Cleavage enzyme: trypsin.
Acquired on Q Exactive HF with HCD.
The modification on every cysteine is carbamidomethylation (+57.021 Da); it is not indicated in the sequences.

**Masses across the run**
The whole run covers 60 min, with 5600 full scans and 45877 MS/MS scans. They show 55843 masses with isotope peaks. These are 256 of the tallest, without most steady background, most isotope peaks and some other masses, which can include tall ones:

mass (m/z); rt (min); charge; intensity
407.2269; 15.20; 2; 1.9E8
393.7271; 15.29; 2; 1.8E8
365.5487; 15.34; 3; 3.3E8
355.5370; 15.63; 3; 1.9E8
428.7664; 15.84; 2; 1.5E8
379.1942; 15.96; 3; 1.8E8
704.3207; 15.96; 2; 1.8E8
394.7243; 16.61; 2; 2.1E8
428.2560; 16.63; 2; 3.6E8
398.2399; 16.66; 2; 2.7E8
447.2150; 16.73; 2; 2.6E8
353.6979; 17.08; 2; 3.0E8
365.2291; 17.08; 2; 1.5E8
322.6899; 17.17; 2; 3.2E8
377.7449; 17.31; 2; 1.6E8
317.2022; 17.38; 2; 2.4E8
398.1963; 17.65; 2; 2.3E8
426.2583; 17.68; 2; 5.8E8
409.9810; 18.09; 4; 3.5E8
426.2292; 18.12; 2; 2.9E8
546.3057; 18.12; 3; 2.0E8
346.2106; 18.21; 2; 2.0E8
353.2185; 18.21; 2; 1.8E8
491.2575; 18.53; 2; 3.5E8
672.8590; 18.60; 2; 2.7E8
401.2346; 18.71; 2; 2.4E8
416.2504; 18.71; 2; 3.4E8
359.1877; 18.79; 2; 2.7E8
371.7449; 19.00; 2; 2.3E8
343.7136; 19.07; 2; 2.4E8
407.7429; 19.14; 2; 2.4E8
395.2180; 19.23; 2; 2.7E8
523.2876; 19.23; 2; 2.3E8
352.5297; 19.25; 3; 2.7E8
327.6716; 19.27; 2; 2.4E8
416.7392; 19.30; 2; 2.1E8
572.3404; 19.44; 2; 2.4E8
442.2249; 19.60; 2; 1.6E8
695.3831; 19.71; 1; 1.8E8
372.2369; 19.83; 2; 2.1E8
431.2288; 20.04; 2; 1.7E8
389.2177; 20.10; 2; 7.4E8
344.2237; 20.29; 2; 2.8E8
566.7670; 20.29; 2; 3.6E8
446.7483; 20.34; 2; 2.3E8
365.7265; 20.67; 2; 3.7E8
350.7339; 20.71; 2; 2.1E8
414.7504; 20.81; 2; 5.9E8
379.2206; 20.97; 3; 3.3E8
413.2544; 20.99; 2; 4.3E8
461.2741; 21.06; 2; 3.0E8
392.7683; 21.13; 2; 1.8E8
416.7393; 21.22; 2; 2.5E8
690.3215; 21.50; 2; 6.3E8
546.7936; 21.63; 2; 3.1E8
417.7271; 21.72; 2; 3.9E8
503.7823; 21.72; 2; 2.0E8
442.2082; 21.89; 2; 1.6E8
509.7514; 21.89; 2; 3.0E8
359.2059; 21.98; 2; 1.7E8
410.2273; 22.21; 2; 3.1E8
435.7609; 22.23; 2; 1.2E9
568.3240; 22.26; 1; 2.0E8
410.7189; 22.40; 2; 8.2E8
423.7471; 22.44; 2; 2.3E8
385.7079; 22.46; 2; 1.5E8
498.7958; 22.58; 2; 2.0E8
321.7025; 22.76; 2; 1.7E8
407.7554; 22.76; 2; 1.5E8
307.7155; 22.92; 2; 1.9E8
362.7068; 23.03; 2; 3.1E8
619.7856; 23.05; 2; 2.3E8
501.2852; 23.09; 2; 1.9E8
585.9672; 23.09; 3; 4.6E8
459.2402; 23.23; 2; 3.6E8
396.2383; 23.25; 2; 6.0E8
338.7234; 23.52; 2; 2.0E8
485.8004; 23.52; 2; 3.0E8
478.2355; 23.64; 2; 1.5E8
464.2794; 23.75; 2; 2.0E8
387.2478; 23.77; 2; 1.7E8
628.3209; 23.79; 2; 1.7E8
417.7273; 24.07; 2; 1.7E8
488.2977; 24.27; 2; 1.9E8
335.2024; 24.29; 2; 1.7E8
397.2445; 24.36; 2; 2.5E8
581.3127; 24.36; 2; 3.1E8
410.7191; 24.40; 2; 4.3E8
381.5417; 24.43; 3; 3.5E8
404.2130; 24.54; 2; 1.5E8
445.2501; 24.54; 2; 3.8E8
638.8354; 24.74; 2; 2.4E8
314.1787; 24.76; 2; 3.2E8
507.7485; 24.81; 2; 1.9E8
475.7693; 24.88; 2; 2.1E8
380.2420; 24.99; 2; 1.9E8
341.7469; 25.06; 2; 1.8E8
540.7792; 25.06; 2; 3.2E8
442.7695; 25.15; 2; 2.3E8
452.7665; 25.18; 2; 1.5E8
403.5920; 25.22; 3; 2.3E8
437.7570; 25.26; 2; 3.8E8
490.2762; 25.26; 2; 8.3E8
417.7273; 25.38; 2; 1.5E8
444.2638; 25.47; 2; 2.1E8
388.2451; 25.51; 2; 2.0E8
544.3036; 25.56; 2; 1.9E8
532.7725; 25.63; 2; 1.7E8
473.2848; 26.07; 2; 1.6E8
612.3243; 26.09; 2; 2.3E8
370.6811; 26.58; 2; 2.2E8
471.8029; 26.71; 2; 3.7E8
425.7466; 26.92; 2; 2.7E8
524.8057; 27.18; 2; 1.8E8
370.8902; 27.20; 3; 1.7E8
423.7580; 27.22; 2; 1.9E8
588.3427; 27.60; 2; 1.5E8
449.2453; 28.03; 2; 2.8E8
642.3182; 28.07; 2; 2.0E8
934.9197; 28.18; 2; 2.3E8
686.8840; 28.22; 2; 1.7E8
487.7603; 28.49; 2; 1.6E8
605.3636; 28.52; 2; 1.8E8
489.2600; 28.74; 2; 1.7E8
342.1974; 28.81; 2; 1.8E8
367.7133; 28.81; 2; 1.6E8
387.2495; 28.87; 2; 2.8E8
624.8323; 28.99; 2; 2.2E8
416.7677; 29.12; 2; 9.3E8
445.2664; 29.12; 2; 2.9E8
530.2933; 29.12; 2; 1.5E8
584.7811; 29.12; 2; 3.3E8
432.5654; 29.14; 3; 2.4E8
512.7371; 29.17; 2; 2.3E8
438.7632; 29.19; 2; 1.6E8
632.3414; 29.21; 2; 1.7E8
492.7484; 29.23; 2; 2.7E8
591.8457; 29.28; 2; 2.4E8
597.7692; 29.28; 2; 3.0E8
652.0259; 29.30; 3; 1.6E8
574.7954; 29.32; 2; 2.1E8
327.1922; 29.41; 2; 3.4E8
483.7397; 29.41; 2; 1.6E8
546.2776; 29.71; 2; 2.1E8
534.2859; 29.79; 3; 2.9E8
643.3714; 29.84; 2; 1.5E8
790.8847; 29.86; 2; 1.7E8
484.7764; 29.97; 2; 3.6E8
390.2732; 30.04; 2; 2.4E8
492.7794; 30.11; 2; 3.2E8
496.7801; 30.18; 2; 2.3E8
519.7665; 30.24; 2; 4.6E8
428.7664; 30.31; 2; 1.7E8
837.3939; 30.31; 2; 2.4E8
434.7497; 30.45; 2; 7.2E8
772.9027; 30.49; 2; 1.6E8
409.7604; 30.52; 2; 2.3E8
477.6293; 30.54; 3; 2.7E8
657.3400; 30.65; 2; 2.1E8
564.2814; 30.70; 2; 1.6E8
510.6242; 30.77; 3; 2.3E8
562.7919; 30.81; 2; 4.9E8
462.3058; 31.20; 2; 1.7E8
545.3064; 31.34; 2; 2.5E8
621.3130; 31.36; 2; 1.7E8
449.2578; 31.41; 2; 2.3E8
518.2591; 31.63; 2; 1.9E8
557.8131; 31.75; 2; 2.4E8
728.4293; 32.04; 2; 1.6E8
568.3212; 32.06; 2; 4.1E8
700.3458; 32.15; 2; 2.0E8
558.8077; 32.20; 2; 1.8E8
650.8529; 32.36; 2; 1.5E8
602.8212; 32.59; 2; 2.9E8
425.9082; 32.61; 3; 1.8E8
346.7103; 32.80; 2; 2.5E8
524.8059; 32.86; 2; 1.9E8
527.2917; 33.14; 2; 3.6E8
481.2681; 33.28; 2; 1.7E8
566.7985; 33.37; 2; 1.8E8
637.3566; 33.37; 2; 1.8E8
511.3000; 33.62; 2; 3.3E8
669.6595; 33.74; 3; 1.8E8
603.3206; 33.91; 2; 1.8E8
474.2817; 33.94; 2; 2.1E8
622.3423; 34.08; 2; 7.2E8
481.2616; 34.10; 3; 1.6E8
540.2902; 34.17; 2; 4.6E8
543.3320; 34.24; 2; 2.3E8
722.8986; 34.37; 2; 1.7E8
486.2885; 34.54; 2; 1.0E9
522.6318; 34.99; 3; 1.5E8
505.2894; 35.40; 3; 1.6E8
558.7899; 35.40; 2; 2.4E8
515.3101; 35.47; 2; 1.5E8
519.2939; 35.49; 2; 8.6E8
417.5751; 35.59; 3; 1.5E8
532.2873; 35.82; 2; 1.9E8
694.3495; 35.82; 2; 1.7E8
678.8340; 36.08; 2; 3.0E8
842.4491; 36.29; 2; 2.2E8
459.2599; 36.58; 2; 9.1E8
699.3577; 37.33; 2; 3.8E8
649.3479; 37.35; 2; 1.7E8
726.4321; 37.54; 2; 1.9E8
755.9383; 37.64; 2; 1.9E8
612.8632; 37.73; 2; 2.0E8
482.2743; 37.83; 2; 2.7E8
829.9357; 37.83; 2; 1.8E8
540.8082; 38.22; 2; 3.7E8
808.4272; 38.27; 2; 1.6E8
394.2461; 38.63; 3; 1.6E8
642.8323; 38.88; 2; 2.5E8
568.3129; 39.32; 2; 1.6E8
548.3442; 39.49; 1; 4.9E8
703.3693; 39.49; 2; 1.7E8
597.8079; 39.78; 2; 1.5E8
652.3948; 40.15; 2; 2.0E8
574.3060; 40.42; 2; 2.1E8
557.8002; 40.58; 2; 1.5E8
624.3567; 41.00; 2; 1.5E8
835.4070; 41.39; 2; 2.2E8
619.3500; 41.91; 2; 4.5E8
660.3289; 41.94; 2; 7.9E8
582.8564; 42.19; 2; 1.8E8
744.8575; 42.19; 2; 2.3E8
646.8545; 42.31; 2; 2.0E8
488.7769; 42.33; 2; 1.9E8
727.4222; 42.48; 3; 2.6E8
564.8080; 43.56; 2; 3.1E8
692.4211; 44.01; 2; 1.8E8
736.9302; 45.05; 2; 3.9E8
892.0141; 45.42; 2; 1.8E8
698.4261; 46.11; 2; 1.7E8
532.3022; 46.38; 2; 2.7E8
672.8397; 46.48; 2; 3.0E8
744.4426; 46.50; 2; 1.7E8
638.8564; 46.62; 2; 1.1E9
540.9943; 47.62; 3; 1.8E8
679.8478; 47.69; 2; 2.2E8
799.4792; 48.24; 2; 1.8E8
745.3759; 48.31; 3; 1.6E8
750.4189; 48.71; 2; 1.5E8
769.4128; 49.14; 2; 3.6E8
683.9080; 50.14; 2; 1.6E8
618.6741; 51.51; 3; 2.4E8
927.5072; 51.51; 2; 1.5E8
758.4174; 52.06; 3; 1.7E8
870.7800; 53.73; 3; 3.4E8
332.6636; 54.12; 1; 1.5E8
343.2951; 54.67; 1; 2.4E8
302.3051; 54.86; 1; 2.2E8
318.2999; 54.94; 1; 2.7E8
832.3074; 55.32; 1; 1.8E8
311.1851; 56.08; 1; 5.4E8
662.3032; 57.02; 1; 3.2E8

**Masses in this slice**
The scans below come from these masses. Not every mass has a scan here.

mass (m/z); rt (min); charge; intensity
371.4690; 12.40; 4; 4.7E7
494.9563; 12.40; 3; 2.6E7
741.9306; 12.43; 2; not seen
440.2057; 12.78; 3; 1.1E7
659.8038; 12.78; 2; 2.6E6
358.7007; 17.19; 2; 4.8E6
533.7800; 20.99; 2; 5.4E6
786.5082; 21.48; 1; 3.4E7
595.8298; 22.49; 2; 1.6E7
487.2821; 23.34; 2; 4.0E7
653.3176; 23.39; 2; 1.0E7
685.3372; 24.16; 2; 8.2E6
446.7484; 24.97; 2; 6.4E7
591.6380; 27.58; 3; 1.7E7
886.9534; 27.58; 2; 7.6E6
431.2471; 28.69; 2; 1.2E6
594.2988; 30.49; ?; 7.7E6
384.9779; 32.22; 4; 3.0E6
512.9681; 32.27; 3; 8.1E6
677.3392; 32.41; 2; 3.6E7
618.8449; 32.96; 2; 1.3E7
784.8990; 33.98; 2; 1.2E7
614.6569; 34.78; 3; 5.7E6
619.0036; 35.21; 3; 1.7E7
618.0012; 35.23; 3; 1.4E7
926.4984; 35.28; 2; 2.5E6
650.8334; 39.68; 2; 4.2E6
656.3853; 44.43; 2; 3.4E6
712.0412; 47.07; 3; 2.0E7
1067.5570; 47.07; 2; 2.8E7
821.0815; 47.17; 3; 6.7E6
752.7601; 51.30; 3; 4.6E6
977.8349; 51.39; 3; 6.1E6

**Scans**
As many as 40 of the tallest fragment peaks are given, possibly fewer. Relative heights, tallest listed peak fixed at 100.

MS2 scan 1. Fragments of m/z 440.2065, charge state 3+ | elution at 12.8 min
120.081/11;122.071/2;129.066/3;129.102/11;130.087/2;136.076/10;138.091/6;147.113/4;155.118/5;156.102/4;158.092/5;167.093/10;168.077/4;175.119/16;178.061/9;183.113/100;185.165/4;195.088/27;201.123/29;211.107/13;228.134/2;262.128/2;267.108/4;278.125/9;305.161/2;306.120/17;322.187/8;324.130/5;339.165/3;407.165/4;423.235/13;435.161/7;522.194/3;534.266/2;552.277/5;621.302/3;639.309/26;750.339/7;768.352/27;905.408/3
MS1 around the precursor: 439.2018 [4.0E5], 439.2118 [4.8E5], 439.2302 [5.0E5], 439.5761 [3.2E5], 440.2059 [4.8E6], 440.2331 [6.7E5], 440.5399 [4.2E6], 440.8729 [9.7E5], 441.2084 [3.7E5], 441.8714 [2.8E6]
Annotated peaks:
- imm. F, 120.081
- y1-17, 158.092
- GH-28 internal, 167.093
- y1, 175.119
- GH internal, 195.088
- a2, 201.123
- b2-18, 211.107
- VQ internal, 228.134
- HE internal, 267.108
- y2-17, 305.161
- GHE-18 internal, 306.120
- y2, 322.187
- GHE internal, 324.130
- b3-18, 339.165
- y3, 423.235
- y4-18, 534.266
- y4, 552.277
- y5-18, 621.302
- y5, 639.309
- y6-18, 750.339
- y6, 768.352
- y7, 905.408
Candidate sequences:
1. EVQGHESETFR (99%)

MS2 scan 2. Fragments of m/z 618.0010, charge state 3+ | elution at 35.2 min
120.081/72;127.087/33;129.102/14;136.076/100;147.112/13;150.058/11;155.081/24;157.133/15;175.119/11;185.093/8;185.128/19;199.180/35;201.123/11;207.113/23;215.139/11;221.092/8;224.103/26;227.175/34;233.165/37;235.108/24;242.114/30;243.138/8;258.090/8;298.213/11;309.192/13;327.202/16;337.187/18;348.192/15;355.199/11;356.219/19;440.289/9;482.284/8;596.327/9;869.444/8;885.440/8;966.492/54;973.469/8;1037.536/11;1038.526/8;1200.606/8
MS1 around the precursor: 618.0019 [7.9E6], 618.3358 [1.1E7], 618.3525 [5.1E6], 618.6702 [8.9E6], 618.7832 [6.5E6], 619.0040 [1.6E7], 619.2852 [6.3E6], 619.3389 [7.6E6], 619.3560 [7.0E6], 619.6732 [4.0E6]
Annotated peaks:
- a2, 127.087
- imm. Y, 136.076
- b2, 155.081
- IA-28 internal, 157.133
- y1, 175.119
- PS internal, 185.093
- IA internal, 185.128
- LI-28 internal, 199.180
- SL internal, 201.123
- AY-28 internal, 207.113
- b3-18, 224.103
- LI internal, 227.175
- AY internal, 235.108
- b3, 242.114
- PC internal, 258.090
- IIA internal, 298.213
- a4, 327.202
- b4-18, 337.187
- IAY internal, 348.192
- b4, 355.199
- y4, 482.284
- y5, 596.327
- y7, 869.444
- y8, 966.492
- y9, 1037.536
- y10, 1200.606
Candidate sequences:
1. GPSLIIAYAPCINHGLR (99%)

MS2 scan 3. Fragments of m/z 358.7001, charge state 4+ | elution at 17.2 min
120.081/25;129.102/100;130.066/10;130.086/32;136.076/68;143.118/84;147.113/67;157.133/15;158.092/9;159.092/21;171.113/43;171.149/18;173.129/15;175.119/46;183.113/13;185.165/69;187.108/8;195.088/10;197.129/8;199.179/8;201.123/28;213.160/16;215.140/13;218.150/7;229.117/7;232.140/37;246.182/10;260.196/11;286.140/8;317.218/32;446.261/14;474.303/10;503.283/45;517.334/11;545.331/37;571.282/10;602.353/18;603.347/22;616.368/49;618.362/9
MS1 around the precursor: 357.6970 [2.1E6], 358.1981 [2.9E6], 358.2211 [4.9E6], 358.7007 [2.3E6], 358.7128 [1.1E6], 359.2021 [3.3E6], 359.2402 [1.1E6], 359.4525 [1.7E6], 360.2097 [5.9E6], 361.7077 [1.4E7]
Annotated peaks:
- y1-18, 129.102
- y1-17, 130.086
- y1, 147.113
- b5(2+), 286.140
- y4, 503.283
- b5, 571.282
Candidate sequences:
1. KEDTPINKEINK isolated at M+3 (30%)
2. LEKTDPEVAGEIK isolated at M+3 (15%)

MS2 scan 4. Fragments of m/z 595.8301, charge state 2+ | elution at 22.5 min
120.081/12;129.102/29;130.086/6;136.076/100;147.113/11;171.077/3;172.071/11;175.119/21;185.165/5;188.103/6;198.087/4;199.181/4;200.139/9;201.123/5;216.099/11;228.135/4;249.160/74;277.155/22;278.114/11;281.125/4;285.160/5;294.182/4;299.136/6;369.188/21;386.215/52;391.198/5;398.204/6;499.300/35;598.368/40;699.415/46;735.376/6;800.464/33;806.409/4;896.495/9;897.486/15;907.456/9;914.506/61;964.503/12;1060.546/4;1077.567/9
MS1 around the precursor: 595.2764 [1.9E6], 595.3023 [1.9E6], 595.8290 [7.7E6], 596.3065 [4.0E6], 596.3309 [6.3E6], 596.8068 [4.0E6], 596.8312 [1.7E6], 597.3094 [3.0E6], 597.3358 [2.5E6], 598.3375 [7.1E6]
Annotated peaks:
- imm. Y, 136.076
- y1, 175.119
- NT-28 internal, 188.103
- NT-18 internal, 198.087
- TV internal, 201.123
- NT internal, 216.099
- a2, 249.160
- b2, 277.155
- YN internal, 278.114
- y3-17, 369.188
- y3, 386.215
- b3, 391.198
- y4, 499.300
- y5, 598.368
- y6, 699.415
- y7, 800.464
- y8-18, 896.495
- y8-17, 897.486
- y8, 914.506
- y9-17, 1060.546
- y9, 1077.567
Candidate sequences:
1. LYNTTVIPNR (99%)

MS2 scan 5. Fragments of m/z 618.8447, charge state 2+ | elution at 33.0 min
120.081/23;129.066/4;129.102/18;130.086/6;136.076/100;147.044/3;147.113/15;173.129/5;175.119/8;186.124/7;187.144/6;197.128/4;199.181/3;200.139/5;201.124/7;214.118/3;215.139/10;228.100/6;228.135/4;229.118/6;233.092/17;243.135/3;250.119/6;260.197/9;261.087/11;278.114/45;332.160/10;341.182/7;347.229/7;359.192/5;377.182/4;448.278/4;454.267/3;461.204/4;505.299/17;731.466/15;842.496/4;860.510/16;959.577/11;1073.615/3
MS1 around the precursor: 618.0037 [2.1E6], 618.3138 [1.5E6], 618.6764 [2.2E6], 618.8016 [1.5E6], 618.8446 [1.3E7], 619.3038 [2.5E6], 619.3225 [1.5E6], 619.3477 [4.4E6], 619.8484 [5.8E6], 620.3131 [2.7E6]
Annotated peaks:
- y1-18, 129.102
- y1-17, 130.086
- imm. Y, 136.076
- y1, 147.113
- SL-28 internal, 173.129
- NV-28 internal, 186.124
- SL internal, 201.124
- NV internal, 214.118
- EL-28 internal, 215.139
- VE internal, 229.118
- EL internal, 243.135
- a2, 250.119
- y2, 260.197
- b2-17, 261.087
- b2, 278.114
- y3, 347.229
- LGTS internal, 359.192
- b3, 377.182
- y4, 448.278
- y5, 505.299
- y7, 731.466
- y8-18, 842.496
- y8, 860.510
- y9, 959.577
- y10, 1073.615
Candidate sequences:
1. YNVELLGTSLK (99%)

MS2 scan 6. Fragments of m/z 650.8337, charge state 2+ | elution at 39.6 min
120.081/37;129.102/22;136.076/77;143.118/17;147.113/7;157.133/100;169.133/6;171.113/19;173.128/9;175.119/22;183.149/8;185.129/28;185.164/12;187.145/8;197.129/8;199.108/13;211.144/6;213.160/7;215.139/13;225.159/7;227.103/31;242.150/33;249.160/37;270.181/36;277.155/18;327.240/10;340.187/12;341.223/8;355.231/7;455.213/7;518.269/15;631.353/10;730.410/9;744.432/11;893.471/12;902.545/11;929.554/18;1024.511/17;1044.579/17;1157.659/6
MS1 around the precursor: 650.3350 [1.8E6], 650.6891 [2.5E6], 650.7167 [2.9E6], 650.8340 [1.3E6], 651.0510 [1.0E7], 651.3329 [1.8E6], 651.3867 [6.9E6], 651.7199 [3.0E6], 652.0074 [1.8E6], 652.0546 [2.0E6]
Annotated peaks:
- imm. Y, 136.076
- y1, 175.119
- a2, 249.160
- b2, 277.155
- y6, 730.410
- y7, 893.471
- y8, 1024.511
Candidate sequences:
1. YLMYLDDVIR (80%)

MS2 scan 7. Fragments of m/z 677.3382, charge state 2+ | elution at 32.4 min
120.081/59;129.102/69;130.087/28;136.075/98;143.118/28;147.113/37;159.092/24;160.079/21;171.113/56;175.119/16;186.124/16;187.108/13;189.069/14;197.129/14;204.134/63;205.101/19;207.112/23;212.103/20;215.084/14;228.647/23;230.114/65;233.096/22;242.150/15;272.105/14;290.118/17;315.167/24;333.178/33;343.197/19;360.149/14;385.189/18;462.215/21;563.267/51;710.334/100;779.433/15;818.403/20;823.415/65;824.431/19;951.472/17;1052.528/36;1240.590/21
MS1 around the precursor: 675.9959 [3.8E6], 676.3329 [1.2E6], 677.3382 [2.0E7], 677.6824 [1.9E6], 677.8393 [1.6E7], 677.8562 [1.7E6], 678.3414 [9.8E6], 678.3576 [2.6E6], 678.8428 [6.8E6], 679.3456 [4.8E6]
Annotated peaks:
- imm. F, 120.081
- y1-18, 129.102
- y1-17, 130.087
- a2, 143.118
- y1, 147.113
- b2, 171.113
- y2-18, 186.124
- y2-17, 187.108
- GM internal, 189.069
- y2, 204.134
- MT-28 internal, 205.101
- TQ-18 internal, 212.103
- MT-18 internal, 215.084
- TQ internal, 230.114
- MT internal, 233.096
- QI internal, 242.150
- GMT-18 internal, 272.105
- GMT internal, 290.118
- y3-18, 315.167
- y3, 333.178
- TQI internal, 343.197
- b4-18, 385.189
- y4, 462.215
- y5, 563.267
- y6, 710.334
- y7, 823.415
- y8, 951.472
- y9, 1052.528
- y11, 1240.590
Candidate sequences:
1. LGMTQIFTEEGK (99%)

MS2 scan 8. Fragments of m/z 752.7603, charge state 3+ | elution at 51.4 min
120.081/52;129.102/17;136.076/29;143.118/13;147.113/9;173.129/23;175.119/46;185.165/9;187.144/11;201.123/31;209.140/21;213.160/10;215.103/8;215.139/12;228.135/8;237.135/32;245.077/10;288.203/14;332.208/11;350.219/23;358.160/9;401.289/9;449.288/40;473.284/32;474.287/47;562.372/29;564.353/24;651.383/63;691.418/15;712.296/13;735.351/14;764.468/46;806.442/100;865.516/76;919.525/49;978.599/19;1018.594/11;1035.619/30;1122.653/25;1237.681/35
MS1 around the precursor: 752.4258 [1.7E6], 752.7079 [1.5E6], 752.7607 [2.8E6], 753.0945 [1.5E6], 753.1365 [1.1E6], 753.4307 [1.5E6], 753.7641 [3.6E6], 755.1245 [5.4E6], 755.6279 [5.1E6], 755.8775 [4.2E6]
Annotated peaks:
- imm. Y, 136.076
- LS-28 internal, 173.129
- y1, 175.119
- VI-28 internal, 185.165
- LT-28 internal, 187.144
- LS internal, 201.123
- a2, 209.140
- VI internal, 213.160
- VD internal, 215.103
- LT internal, 215.139
- b2, 237.135
- ED internal, 245.077
- y2, 288.203
- b3-18, 332.208
- b3, 350.219
- IED internal, 358.160
- y3, 401.289
- b4, 449.288
- b5, 562.372
- y4, 564.353
- y5, 651.383
- b6, 691.418
- y6, 764.468
- b7, 806.442
- y7, 865.516
- b8, 919.525
- y8, 978.599
- b9, 1018.594
- y9, 1035.619
- y10, 1122.653
- y11, 1237.681
Candidate sequences:
1. HVIVIEDIVDSGLTLSYLLR isolated at M+1 (99%)

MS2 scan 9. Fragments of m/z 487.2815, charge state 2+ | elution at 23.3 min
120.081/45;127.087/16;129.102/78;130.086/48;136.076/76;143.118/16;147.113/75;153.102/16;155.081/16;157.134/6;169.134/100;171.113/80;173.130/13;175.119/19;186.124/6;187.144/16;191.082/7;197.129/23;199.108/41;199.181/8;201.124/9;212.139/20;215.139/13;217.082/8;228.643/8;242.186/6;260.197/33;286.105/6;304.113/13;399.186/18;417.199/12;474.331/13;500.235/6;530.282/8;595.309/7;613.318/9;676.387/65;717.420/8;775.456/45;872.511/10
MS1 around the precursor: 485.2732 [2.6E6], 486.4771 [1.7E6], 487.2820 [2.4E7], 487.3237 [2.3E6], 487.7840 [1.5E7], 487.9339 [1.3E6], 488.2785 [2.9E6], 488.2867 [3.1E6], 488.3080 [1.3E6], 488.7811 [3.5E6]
Annotated peaks: nothing assigned
Candidate sequences: no peptide assigned

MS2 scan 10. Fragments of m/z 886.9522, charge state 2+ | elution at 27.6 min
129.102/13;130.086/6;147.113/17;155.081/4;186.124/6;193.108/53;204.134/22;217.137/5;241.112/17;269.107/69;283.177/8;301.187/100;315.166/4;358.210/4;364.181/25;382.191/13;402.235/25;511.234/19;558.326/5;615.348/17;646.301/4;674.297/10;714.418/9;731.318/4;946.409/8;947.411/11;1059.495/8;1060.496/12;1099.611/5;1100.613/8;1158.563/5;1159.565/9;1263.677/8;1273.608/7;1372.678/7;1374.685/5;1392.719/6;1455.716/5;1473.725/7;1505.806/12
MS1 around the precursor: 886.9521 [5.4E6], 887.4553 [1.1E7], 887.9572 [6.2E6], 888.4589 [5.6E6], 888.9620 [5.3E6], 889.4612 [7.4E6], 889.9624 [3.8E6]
Annotated peaks:
- y1-18, 129.102
- y1-17, 130.086
- y1, 147.113
- PG internal, 155.081
- y2-18, 186.124
- y2, 204.134
- a2, 241.112
- b2, 269.107
- y3-18, 283.177
- y3, 301.187
- GGVT internal, 315.166
- b3-18, 364.181
- b3, 382.191
- y4, 402.235
- b4, 511.234
- y6, 558.326
- y7, 615.348
- a5, 646.301
- b5, 674.297
- y8, 714.418
- b6, 731.318
- b8, 946.409
- b9, 1059.495
- y12, 1099.611
- b10, 1158.563
- y14-17, 1374.685
Candidate sequences:
1. HMLEYGTNIVGGVTPGK (99%)

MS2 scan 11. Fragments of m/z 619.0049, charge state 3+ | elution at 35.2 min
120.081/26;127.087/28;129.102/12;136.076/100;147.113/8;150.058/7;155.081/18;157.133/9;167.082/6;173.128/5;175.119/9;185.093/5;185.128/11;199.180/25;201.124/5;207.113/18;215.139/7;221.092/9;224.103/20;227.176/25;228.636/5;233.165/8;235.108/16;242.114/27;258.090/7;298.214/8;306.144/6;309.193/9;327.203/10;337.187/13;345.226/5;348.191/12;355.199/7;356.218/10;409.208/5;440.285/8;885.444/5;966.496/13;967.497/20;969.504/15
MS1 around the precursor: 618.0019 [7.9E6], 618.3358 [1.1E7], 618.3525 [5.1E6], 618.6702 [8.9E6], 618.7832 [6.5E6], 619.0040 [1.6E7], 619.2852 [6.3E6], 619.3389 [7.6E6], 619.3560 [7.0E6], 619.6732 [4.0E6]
Annotated peaks:
- a2, 127.087
- imm. Y, 136.076
- b2, 155.081
- IA-28 internal, 157.133
- PS-18 internal, 167.082
- SL-28 internal, 173.128
- y1, 175.119
- PS internal, 185.093
- IA internal, 185.128
- LI-28 internal, 199.180
- SL internal, 201.124
- AY-28 internal, 207.113
- b3-18, 224.103
- LI internal, 227.176
- AY internal, 235.108
- b3, 242.114
- PC internal, 258.090
- IIA internal, 298.214
- AYA internal, 306.144
- a4, 327.203
- b4-18, 337.187
- y3, 345.226
- IAY internal, 348.191
- b4, 355.199
- y8, 966.496
- y8 iso1, 967.497
Candidate sequences:
1. GPSLIIAYAPCINHGLR isolated at M+3 (85%)

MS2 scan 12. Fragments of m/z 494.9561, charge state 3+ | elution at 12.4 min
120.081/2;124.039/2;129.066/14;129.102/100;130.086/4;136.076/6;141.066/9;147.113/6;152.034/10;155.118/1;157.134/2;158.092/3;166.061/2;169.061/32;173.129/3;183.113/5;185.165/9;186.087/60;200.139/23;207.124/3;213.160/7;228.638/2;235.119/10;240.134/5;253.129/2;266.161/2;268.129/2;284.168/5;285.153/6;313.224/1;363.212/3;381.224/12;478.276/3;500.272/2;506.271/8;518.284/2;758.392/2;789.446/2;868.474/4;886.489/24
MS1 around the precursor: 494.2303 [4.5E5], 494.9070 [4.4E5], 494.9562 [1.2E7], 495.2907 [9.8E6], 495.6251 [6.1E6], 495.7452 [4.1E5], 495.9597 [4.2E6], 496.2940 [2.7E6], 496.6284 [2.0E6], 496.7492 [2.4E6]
Annotated peaks:
- y1-18, 129.102
- y1-17, 130.086
- y1, 147.113
- a2, 158.092
- b2-17, 169.061
- VL-28 internal, 185.165
- b2, 186.087
- AK internal, 200.139
- HP-28 internal, 207.124
- VL internal, 213.160
- HP internal, 235.119
- y2-18, 266.161
- b3-17, 268.129
- y2, 284.168
- b3, 285.153
- LAK internal, 313.224
- y3-18, 363.212
- y3, 381.224
- y4-18, 500.272
- PGTIH internal, 506.271
- y4, 518.284
- y7, 789.446
- y8-18, 868.474
- y8, 886.489
Candidate sequences:
1. GQVLAKPGTIHPHK (99%)

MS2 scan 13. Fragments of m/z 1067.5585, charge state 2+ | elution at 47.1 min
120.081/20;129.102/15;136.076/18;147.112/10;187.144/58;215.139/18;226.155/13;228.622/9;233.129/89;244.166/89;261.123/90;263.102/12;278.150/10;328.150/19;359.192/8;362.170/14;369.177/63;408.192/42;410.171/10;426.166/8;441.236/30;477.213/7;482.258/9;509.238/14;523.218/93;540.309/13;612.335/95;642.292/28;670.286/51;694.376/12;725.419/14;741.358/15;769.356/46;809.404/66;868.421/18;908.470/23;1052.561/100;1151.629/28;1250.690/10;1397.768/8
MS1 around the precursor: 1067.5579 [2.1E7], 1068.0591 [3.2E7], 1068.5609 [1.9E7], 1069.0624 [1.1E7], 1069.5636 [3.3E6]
Annotated peaks:
- imm. F, 120.081
- y1-18, 129.102
- imm. Y, 136.076
- y1, 147.112
- a2, 187.144
- b2, 215.139
- y2-18, 226.155
- y2, 244.166
- PTE internal, 328.150
- y3, 359.192
- DFV internal, 362.170
- PGVD internal, 369.177
- PYF internal, 408.192
- FDF internal, 410.171
- YFD internal, 426.166
- y4-17, 441.236
- FDFV internal, 509.238
- PYFD internal, 523.218
- y6, 612.335
- PYFDF internal, 670.286
- y7, 725.419
- PYFDFV internal, 769.356
- y10, 1052.561
- y11, 1151.629
- y12, 1250.690
- y13, 1397.768
Candidate sequences:
1. TIPYFDFVVPTELPGVDPK (99%)

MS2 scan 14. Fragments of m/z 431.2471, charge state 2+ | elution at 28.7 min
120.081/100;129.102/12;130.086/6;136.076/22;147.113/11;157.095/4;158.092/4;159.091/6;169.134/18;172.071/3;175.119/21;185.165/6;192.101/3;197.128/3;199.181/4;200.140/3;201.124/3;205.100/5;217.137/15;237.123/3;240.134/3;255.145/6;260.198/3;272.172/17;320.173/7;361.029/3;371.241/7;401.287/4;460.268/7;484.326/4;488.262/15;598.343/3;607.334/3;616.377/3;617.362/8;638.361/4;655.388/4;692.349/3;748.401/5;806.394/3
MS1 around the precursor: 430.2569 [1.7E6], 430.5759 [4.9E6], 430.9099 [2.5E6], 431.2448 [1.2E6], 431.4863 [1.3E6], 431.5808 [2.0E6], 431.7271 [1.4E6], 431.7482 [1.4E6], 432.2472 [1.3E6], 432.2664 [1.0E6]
Annotated peaks:
- y1-17, 158.092
- y1, 175.119
- a2, 217.137
- y3, 401.287
- y5, 617.362
- y6, 748.401
Candidate sequences:
1. IMTDLLR (40%)
2. IMTDIIR (40%)
Another precursor seems to contribute: RYPAFGNLVPR, charge 3, m/z 430.58; its peaks: y2 272.172, b2 320.173, y3 371.241, y4 484.326, b4 488.262, y6 655.388, b6 692.349, b7 806.394

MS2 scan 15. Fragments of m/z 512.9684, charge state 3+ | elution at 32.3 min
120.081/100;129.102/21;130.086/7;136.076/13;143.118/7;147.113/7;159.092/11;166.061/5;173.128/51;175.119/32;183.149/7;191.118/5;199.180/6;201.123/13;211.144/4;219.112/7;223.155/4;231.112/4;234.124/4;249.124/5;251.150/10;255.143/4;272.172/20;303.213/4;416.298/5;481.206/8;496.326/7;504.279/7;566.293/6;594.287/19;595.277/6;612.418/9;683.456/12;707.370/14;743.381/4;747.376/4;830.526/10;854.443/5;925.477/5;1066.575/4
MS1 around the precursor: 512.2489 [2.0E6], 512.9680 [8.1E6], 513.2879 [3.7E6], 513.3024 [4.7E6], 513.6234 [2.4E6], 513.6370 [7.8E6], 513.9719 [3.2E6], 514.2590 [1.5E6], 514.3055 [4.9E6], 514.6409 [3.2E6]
Annotated peaks:
- imm. F, 120.081
- y1, 175.119
- PL-28 internal, 183.149
- FA-28 internal, 191.118
- PL internal, 211.144
- FA internal, 219.112
- a2, 223.155
- b2, 251.150
- y2, 303.213
- y3, 416.298
- b4, 481.206
- y4-17, 496.326
- a5, 566.293
- b5, 594.287
- y5, 612.418
- y6, 683.456
- b6, 707.370
- y7, 830.526
- b7, 854.443
- b8, 925.477
Candidate sequences:
1. LHDDLIFAVPLKR (99%)

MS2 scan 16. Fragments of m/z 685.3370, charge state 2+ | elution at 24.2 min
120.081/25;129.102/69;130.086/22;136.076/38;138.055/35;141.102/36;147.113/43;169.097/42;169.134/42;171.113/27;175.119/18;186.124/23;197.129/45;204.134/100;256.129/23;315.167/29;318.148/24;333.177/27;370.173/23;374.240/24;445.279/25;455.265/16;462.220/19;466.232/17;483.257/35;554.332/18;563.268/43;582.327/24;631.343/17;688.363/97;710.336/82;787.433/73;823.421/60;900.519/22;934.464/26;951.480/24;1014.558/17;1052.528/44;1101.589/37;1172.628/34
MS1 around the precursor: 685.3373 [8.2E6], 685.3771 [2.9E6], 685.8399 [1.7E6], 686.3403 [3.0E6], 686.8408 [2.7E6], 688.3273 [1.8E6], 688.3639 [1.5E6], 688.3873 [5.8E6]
Relative to scan 7, the neutral mass is about 16.00 Da heavier. The peaks in common include that scan's y2, y3, y4, y5, y6, y7, y8 and y9.
Annotated peaks:
- imm. F, 120.081
- y1-18, 129.102
- y1-17, 130.086
- y1, 147.113
- b2, 171.113
- y2-18, 186.124
- y2, 204.134
- y3-18, 315.167
- b3, 318.148
- y3, 333.177
- y4, 462.220
- b5-64, 483.257
- y5, 563.268
- y6, 710.336
- y7, 823.421
- y8, 951.480
- y9, 1052.528
Candidate sequences:
1. LGM(+15.99)TQIFTEEGK (99%)

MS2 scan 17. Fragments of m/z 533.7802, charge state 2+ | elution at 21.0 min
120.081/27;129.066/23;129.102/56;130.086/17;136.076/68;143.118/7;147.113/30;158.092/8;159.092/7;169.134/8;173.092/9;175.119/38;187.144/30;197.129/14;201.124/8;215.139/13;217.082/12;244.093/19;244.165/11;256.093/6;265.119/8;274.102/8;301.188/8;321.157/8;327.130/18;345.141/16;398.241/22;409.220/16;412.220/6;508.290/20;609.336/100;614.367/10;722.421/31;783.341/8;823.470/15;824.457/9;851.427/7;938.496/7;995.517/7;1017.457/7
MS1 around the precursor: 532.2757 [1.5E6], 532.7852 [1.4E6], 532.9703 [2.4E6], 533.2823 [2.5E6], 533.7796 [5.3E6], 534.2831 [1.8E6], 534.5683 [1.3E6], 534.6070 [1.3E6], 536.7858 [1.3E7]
Annotated peaks:
- b2, 129.066
- imm. Y, 136.076
- y1-17, 158.092
- y1, 175.119
- TI-28 internal, 187.144
- TI-18 internal, 197.129
- TV internal, 201.124
- TI internal, 215.139
- DT internal, 217.082
- b3, 244.093
- GDT-18 internal, 256.093
- GDT internal, 274.102
- y2-17, 321.157
- b4-18, 327.130
- b4, 345.141
- y3, 409.220
- y4, 508.290
- y5, 609.336
- y6, 722.421
- y7, 823.470
- y8, 938.496
- y9, 995.517
Candidate sequences:
1. AGDTITVAYR (99%)

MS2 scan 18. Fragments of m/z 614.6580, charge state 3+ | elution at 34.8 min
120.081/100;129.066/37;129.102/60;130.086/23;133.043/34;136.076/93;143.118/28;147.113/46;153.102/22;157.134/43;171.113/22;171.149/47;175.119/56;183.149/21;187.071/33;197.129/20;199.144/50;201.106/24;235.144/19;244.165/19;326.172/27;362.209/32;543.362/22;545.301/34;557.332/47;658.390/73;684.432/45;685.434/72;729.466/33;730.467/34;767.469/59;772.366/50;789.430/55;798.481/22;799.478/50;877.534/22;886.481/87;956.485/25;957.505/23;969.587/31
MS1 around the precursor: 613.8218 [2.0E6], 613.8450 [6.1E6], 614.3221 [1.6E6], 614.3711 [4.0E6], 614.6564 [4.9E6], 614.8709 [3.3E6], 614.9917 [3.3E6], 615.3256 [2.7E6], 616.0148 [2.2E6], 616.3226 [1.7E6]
Annotated peaks:
- imm. Y, 136.076
- a2, 157.134
- y1, 175.119
- y4, 545.301
- y5, 658.390
- b7, 772.366
- y6, 789.430
- y7, 886.481
- b9, 956.485
Candidate sequences:
1. AIAYHDTIAPMLEQIR (90%)

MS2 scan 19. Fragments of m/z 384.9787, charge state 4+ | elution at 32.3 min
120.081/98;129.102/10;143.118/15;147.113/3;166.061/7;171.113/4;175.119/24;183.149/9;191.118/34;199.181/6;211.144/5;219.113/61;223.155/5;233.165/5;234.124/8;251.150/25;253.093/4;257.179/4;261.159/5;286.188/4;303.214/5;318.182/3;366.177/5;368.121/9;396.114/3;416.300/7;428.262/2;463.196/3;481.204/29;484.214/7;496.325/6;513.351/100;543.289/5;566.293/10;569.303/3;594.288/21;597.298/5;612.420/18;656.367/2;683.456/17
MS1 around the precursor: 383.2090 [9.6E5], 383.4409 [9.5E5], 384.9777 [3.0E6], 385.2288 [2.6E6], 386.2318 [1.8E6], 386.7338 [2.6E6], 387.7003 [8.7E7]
The same neutral mass as scan 15, in a different charge state and at about the same time. The peaks in common include scan 15's b2, b4, b5, y1, y2, y3, y5 and y6.
Annotated peaks:
- imm. F, 120.081
- AV-28 internal, 143.118
- AV internal, 171.113
- y1, 175.119
- PL-28 internal, 183.149
- FA-28 internal, 191.118
- PL internal, 211.144
- FA internal, 219.113
- a2, 223.155
- IF-28 internal, 233.165
- b2, 251.150
- HD internal, 253.093
- y4(2+), 257.179
- IF internal, 261.159
- y2-17, 286.188
- y2, 303.214
- FAV internal, 318.182
- b3, 366.177
- HDD internal, 368.121
- y3, 416.300
- b4-18, 463.196
- b4, 481.204
- y4-17, 496.325
- y4, 513.351
- a5, 566.293
- b5, 594.288
- y5, 612.420
- y6, 683.456
Candidate sequences:
1. LHDDLIFAVPLKR (99%)

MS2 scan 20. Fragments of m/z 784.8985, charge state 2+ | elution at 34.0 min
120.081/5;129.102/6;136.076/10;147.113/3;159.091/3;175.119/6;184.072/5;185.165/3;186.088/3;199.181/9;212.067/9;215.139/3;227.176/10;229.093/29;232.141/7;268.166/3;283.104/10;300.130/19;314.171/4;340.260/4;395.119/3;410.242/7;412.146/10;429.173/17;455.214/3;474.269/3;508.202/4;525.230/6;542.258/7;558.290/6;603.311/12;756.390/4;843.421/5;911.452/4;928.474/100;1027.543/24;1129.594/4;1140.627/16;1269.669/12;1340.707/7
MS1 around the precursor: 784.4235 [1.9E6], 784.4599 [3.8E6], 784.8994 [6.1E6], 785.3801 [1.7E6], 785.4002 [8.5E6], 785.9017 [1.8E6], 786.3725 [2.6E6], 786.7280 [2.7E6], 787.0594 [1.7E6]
Annotated peaks: nothing assigned
Candidate sequences: no reliable match

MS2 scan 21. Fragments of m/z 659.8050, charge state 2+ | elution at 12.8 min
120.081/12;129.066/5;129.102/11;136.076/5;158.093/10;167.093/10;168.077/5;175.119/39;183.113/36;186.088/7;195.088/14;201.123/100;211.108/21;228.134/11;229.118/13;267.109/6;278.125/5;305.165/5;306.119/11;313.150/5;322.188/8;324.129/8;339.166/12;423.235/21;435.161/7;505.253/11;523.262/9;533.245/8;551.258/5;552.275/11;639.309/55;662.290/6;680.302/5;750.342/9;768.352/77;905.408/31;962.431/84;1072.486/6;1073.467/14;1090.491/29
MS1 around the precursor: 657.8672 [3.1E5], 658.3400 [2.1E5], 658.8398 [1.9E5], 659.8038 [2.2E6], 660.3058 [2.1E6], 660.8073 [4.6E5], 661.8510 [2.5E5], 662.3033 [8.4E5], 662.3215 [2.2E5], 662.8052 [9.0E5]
Same neutral mass as scan 1, in a different charge state and at about the same time. The peaks in common include scan 1's y1, y2, y3, y4, y5, y6 and y7.
Annotated peaks:
- imm. F, 120.081
- y1-17, 158.093
- GH-28 internal, 167.093
- y1, 175.119
- QG internal, 186.088
- GH internal, 195.088
- a2, 201.123
- b2-18, 211.108
- VQ internal, 228.134
- b2, 229.118
- HE internal, 267.109
- y2-17, 305.165
- GHE-18 internal, 306.119
- y2, 322.188
- GHE internal, 324.129
- b3-18, 339.166
- y3, 423.235
- a5, 523.262
- b5-18, 533.245
- b5, 551.258
- y4, 552.275
- y5, 639.309
- b6-18, 662.290
- b6, 680.302
- y6-18, 750.342
- y6, 768.352
- y7, 905.408
- y8, 962.431
- y9-18, 1072.486
- y9-17, 1073.467
- y9, 1090.491
Candidate sequences:
1. EVQGHESETFR (99%)

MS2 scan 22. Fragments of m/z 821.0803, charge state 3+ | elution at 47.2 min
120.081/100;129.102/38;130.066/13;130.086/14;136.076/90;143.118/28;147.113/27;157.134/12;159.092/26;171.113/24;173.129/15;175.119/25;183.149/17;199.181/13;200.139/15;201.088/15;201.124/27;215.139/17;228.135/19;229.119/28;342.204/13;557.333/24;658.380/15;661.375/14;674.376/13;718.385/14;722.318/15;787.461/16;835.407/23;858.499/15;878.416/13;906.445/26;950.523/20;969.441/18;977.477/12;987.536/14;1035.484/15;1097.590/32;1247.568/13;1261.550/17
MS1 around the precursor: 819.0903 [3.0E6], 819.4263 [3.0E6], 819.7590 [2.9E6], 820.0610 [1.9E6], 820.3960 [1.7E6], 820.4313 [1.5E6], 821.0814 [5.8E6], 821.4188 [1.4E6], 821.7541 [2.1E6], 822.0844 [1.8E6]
Annotated peaks:
- y1-18, 129.102
- y1-17, 130.086
- a2, 143.118
- y1, 147.113
- b2, 171.113
- y6, 718.385
- y7, 878.416
- y8, 977.477
Candidate sequences:
1. GLVCGLGAGVAEAVMVVCPMETIK (60%)

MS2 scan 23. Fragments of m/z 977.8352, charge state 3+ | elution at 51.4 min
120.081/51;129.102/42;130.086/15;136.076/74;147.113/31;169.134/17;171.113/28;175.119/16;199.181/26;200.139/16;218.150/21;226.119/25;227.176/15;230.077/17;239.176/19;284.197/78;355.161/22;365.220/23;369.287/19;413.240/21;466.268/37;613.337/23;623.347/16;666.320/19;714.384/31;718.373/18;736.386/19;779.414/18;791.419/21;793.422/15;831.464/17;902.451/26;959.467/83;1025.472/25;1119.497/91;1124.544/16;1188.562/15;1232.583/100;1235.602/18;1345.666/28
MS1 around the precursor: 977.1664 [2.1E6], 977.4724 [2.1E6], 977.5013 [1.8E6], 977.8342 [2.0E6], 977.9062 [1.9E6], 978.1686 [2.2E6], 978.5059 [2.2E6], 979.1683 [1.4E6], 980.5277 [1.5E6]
Annotated peaks:
- imm. F, 120.081
- y1-18, 129.102
- y1-17, 130.086
- imm. Y, 136.076
- y1, 147.113
- b2, 171.113
- y2-18, 200.139
- y2, 218.150
- b3, 284.197
- y3, 365.220
- GIIE internal, 413.240
- y4, 466.268
- b6-17, 623.347
Candidate sequences:
1. IGIIENLMDKVDNLILCGGMTYTFAK isolated at M+2 (55%)

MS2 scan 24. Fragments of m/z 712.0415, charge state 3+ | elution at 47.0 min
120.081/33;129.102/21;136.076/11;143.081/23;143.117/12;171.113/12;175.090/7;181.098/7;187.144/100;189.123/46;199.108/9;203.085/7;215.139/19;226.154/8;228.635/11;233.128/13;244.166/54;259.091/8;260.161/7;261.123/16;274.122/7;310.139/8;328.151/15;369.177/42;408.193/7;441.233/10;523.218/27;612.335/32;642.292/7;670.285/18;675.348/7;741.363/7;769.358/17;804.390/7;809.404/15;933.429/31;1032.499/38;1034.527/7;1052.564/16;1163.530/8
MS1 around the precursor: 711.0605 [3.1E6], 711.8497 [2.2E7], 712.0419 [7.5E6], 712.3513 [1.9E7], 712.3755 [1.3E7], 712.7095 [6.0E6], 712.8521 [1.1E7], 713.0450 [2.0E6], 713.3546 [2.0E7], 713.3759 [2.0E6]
The same neutral mass as scan 13, at another charge and at about the same time. The peaks in common include scan 13's b2, y2, y6 and y10.
Annotated peaks:
- imm. F, 120.081
- y1-18, 129.102
- imm. Y, 136.076
- a2, 187.144
- b2, 215.139
- y2-18, 226.154
- y2, 244.166
- PTE-18 internal, 310.139
- PTE internal, 328.151
- PGVD internal, 369.177
- PYF internal, 408.193
- y4-17, 441.233
- PYFD internal, 523.218
- y6, 612.335
- PYFDF internal, 670.285
- PYFDFV internal, 769.358
- y10, 1052.564
Candidate sequences:
1. TIPYFDFVVPTELPGVDPK (60%)

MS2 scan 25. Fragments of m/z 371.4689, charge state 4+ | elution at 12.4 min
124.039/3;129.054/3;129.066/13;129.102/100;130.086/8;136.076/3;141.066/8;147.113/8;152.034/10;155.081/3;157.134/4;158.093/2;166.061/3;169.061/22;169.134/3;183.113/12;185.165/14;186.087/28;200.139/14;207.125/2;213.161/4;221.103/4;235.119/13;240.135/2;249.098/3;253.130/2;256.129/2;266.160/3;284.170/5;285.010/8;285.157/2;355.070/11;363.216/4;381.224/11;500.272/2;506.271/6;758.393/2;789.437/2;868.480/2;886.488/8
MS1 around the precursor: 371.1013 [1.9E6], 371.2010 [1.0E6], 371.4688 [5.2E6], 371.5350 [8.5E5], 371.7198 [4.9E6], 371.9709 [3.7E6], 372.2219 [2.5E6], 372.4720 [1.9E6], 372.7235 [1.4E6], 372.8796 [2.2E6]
The same neutral mass as scan 12, at another charge and at about the same time. Recurring here: that scan's b2, b3, y1, y2, y3, y7 and y8.
Annotated peaks:
- y1-18, 129.102
- y1-17, 130.086
- y1, 147.113
- a2, 158.093
- b2-17, 169.061
- b2, 186.087
- PGT internal, 256.129
- y2-18, 266.160
- y2, 284.170
- b3, 285.157
- y3-18, 363.216
- y3, 381.224
- y4-18, 500.272
- PGTIH internal, 506.271
- y7, 789.437
- y8-18, 868.480
- y8, 886.488
Candidate sequences:
1. GQVLAKPGTIHPHK (99%)

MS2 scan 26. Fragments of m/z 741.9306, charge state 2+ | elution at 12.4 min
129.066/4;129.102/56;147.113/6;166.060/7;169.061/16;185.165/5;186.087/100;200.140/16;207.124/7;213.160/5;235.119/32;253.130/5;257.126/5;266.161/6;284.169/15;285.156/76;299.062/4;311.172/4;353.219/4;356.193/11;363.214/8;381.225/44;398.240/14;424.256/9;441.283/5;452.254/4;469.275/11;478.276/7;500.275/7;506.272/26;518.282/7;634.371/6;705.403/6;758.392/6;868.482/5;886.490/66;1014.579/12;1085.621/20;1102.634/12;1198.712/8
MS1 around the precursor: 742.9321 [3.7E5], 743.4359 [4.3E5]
The same neutral mass as scan 25, at another charge and at about the same time. The peaks in common include scan 25's b2, b3, y1, y2, y3 and y8.
Annotated peaks:
- y1-18, 129.102
- y1, 147.113
- b2-17, 169.061
- VL-28 internal, 185.165
- b2, 186.087
- AK internal, 200.140
- HP-28 internal, 207.124
- VL internal, 213.160
- HP internal, 235.119
- y2-18, 266.161
- y2, 284.169
- b3, 285.156
- y3-18, 363.214
- y3, 381.225
- b4, 398.240
- a5, 441.283
- b5-17, 452.254
- b5, 469.275
- y4-18, 500.275
- PGTIH internal, 506.272
- y4, 518.282
- y8-18, 868.482
- y8, 886.490
- y9, 1014.579
- y10, 1085.621
- b11, 1102.634
- y11, 1198.712
Candidate sequences:
1. GQVLAKPGTIHPHK (99%)

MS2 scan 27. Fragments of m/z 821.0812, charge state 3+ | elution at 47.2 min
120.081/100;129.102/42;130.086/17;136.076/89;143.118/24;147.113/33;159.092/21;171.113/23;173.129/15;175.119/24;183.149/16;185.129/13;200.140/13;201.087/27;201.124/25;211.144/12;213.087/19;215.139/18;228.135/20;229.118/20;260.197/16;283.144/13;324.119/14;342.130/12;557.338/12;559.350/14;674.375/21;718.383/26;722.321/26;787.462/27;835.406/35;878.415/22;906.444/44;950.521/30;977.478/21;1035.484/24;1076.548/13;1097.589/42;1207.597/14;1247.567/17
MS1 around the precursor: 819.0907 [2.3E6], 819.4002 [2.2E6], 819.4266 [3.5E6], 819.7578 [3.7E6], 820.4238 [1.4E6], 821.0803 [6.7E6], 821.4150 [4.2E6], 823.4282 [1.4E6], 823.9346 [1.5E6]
Annotated peaks:
- y1-18, 129.102
- y1-17, 130.086
- a2, 143.118
- y1, 147.113
- b2, 171.113
- GLG internal, 228.135
- y2, 260.197
- y6, 718.383
- y7, 878.415
- y8, 977.478
- y9, 1076.548
- y10, 1207.597
Candidate sequences:
1. GLVCGLGAGVAEAVMVVCPMETIK (90%)

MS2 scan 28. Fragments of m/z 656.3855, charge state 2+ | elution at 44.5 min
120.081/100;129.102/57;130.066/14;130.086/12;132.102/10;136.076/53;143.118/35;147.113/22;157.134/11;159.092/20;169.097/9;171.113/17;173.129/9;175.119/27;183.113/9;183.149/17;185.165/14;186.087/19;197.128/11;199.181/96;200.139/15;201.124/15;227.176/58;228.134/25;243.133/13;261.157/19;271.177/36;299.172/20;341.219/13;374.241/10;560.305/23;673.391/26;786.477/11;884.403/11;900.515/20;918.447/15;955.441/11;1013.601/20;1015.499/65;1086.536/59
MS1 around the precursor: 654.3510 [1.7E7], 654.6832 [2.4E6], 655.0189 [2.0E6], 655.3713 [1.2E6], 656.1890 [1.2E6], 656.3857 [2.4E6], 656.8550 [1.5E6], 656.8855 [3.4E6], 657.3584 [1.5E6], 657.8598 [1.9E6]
Annotated peaks:
- y1-18, 129.102
- y1-17, 130.086
- y1, 147.113
- b3, 186.087
- y2, 261.157
- a4, 271.177
- b4, 299.172
- y3, 374.241
- y5, 560.305
- y6, 673.391
- y7, 786.477
- y8, 900.515
- y9, 1013.601
Candidate sequences:
1. AGGILNILGELNK (99%)

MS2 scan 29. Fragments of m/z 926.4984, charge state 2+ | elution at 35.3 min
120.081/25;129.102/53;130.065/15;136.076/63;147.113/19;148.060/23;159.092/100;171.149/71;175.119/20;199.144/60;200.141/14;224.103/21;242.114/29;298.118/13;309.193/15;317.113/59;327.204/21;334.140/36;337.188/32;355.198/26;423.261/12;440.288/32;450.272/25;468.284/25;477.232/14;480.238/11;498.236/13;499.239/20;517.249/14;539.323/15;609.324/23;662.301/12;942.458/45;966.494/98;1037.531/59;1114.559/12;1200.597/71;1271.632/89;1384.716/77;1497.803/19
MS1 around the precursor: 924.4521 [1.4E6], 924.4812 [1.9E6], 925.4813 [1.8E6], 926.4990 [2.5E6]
The same neutral mass as scan 2, at another charge and at about the same time. Recurring here: that scan's b3, b4, y1, y8, y9 and y10.
Annotated peaks:
- imm. Y, 136.076
- y1, 175.119
- b3-18, 224.103
- b3, 242.114
- a4, 327.204
- b4-18, 337.188
- b4, 355.198
- a5, 440.288
- b5-18, 450.272
- b5, 468.284
- y8, 966.494
- y9, 1037.531
- y10, 1200.597
- y11, 1271.632
- y12, 1384.716
- y13, 1497.803
Candidate sequences:
1. GPSLIIAYAPCINHGLR (99%)

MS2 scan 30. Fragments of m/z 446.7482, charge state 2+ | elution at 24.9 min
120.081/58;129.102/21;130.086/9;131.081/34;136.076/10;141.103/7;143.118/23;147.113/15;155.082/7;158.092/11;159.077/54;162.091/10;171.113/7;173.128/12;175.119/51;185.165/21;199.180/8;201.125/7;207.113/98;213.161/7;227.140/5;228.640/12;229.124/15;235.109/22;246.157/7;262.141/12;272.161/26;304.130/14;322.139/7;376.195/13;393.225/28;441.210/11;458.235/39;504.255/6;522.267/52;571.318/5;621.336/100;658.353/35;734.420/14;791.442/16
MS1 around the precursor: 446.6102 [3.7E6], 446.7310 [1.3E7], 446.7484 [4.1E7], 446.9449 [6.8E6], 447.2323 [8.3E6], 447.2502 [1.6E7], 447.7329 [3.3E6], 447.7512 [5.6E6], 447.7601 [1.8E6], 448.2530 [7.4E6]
Annotated peaks:
- imm. F, 120.081
- a2, 131.081
- GI-28 internal, 143.118
- y1-17, 158.092
- b2, 159.077
- GI internal, 171.113
- y1, 175.119
- IV-28 internal, 185.165
- IV internal, 213.161
- y2, 246.157
- b3, 272.161
- y3-17, 376.195
- y3, 393.225
- y4-18, 504.255
- y4, 522.267
- y5, 621.336
- y6, 734.420
- y7, 791.442
Candidate sequences:
1. TGIVEFAR (99%)

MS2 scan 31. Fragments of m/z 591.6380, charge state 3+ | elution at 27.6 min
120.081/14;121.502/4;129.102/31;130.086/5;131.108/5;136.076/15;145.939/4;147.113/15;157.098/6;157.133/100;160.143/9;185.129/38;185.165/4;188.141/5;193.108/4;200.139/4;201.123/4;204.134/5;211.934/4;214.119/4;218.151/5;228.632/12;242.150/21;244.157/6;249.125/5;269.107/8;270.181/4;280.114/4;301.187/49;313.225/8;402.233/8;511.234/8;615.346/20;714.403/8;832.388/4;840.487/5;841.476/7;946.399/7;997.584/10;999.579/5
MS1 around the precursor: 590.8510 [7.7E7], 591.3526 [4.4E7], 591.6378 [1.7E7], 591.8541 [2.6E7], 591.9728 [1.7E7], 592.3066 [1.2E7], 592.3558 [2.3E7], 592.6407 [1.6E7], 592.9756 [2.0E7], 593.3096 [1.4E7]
The same neutral mass as scan 10, in a different charge state and at about the same time. The peaks in common include scan 10's b2, b4, b8, y1, y2, y3, y4 and y7.
Annotated peaks:
- y1-18, 129.102
- y1-17, 130.086
- imm. Y, 136.076
- y1, 147.113
- y4-17(2+), 193.108
- y2, 204.134
- VGG internal, 214.119
- y5-18(2+), 242.150
- b2, 269.107
- IVG internal, 270.181
- y3, 301.187
- y4, 402.233
- b4, 511.234
- y7, 615.346
- b8, 946.399
Candidate sequences:
1. HMLEYGTNIVGGVTPGK (99%)

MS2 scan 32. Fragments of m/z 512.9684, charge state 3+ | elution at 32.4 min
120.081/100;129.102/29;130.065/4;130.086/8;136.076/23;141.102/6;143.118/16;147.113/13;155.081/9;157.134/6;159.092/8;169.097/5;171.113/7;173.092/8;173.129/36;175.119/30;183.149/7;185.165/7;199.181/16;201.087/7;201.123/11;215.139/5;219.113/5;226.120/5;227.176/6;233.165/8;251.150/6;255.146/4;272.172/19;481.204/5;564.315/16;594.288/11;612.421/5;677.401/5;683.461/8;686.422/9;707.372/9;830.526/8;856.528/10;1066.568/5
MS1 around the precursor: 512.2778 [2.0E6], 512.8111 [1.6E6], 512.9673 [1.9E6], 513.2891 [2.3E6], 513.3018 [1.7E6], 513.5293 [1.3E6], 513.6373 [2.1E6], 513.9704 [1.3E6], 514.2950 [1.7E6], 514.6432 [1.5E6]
Same precursor as scan 15 and at about the same time. Recurring here: scan 15's b2, b4, b5, b6, y1, y5, y6 and y7.
Annotated peaks:
- imm. F, 120.081
- y1, 175.119
- b2, 251.150
- b4, 481.204
- b5, 594.288
- y5, 612.421
- y6, 683.461
- b6, 707.372
- y7, 830.526
Candidate sequences:
1. LHDDLIFAVPLKR (99%)

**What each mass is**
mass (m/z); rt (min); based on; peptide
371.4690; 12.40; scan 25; GQVLAKPGTIHPHK
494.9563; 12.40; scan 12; GQVLAKPGTIHPHK
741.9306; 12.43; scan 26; GQVLAKPGTIHPHK
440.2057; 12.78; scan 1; EVQGHESETFR
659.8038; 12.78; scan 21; EVQGHESETFR
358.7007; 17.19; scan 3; KEDTPINKEINK isolated at M+3 (only a guess)
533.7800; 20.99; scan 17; AGDTITVAYR
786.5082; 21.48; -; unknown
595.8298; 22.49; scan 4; LYNTTVIPNR
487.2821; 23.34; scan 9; unknown
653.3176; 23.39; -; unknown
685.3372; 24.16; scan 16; LGM(+15.99)TQIFTEEGK
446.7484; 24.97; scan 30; TGIVEFAR
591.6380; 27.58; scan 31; HMLEYGTNIVGGVTPGK
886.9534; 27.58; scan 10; HMLEYGTNIVGGVTPGK
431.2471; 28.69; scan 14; IMTDLLR (only a guess)
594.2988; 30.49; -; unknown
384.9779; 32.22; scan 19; LHDDLIFAVPLKR
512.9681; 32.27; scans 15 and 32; LHDDLIFAVPLKR
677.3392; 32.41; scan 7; LGMTQIFTEEGK
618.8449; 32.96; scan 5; YNVELLGTSLK
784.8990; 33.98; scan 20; unknown
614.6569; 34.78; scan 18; AIAYHDTIAPMLEQIR
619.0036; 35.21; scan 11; GPSLIIAYAPCINHGLR isolated at M+3
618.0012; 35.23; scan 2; GPSLIIAYAPCINHGLR
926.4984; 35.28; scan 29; GPSLIIAYAPCINHGLR
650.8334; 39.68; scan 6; YLMYLDDVIR (uncertain)
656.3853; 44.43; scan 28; AGGILNILGELNK
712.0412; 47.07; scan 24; TIPYFDFVVPTELPGVDPK (uncertain)
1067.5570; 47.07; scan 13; TIPYFDFVVPTELPGVDPK
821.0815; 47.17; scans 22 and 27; GLVCGLGAGVAEAVMVVCPMETIK
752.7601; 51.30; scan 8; HVIVIEDIVDSGLTLSYLLR isolated at M+1
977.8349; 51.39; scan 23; IGIIENLMDKVDNLILCGGMTYTFAK isolated at M+2 (uncertain)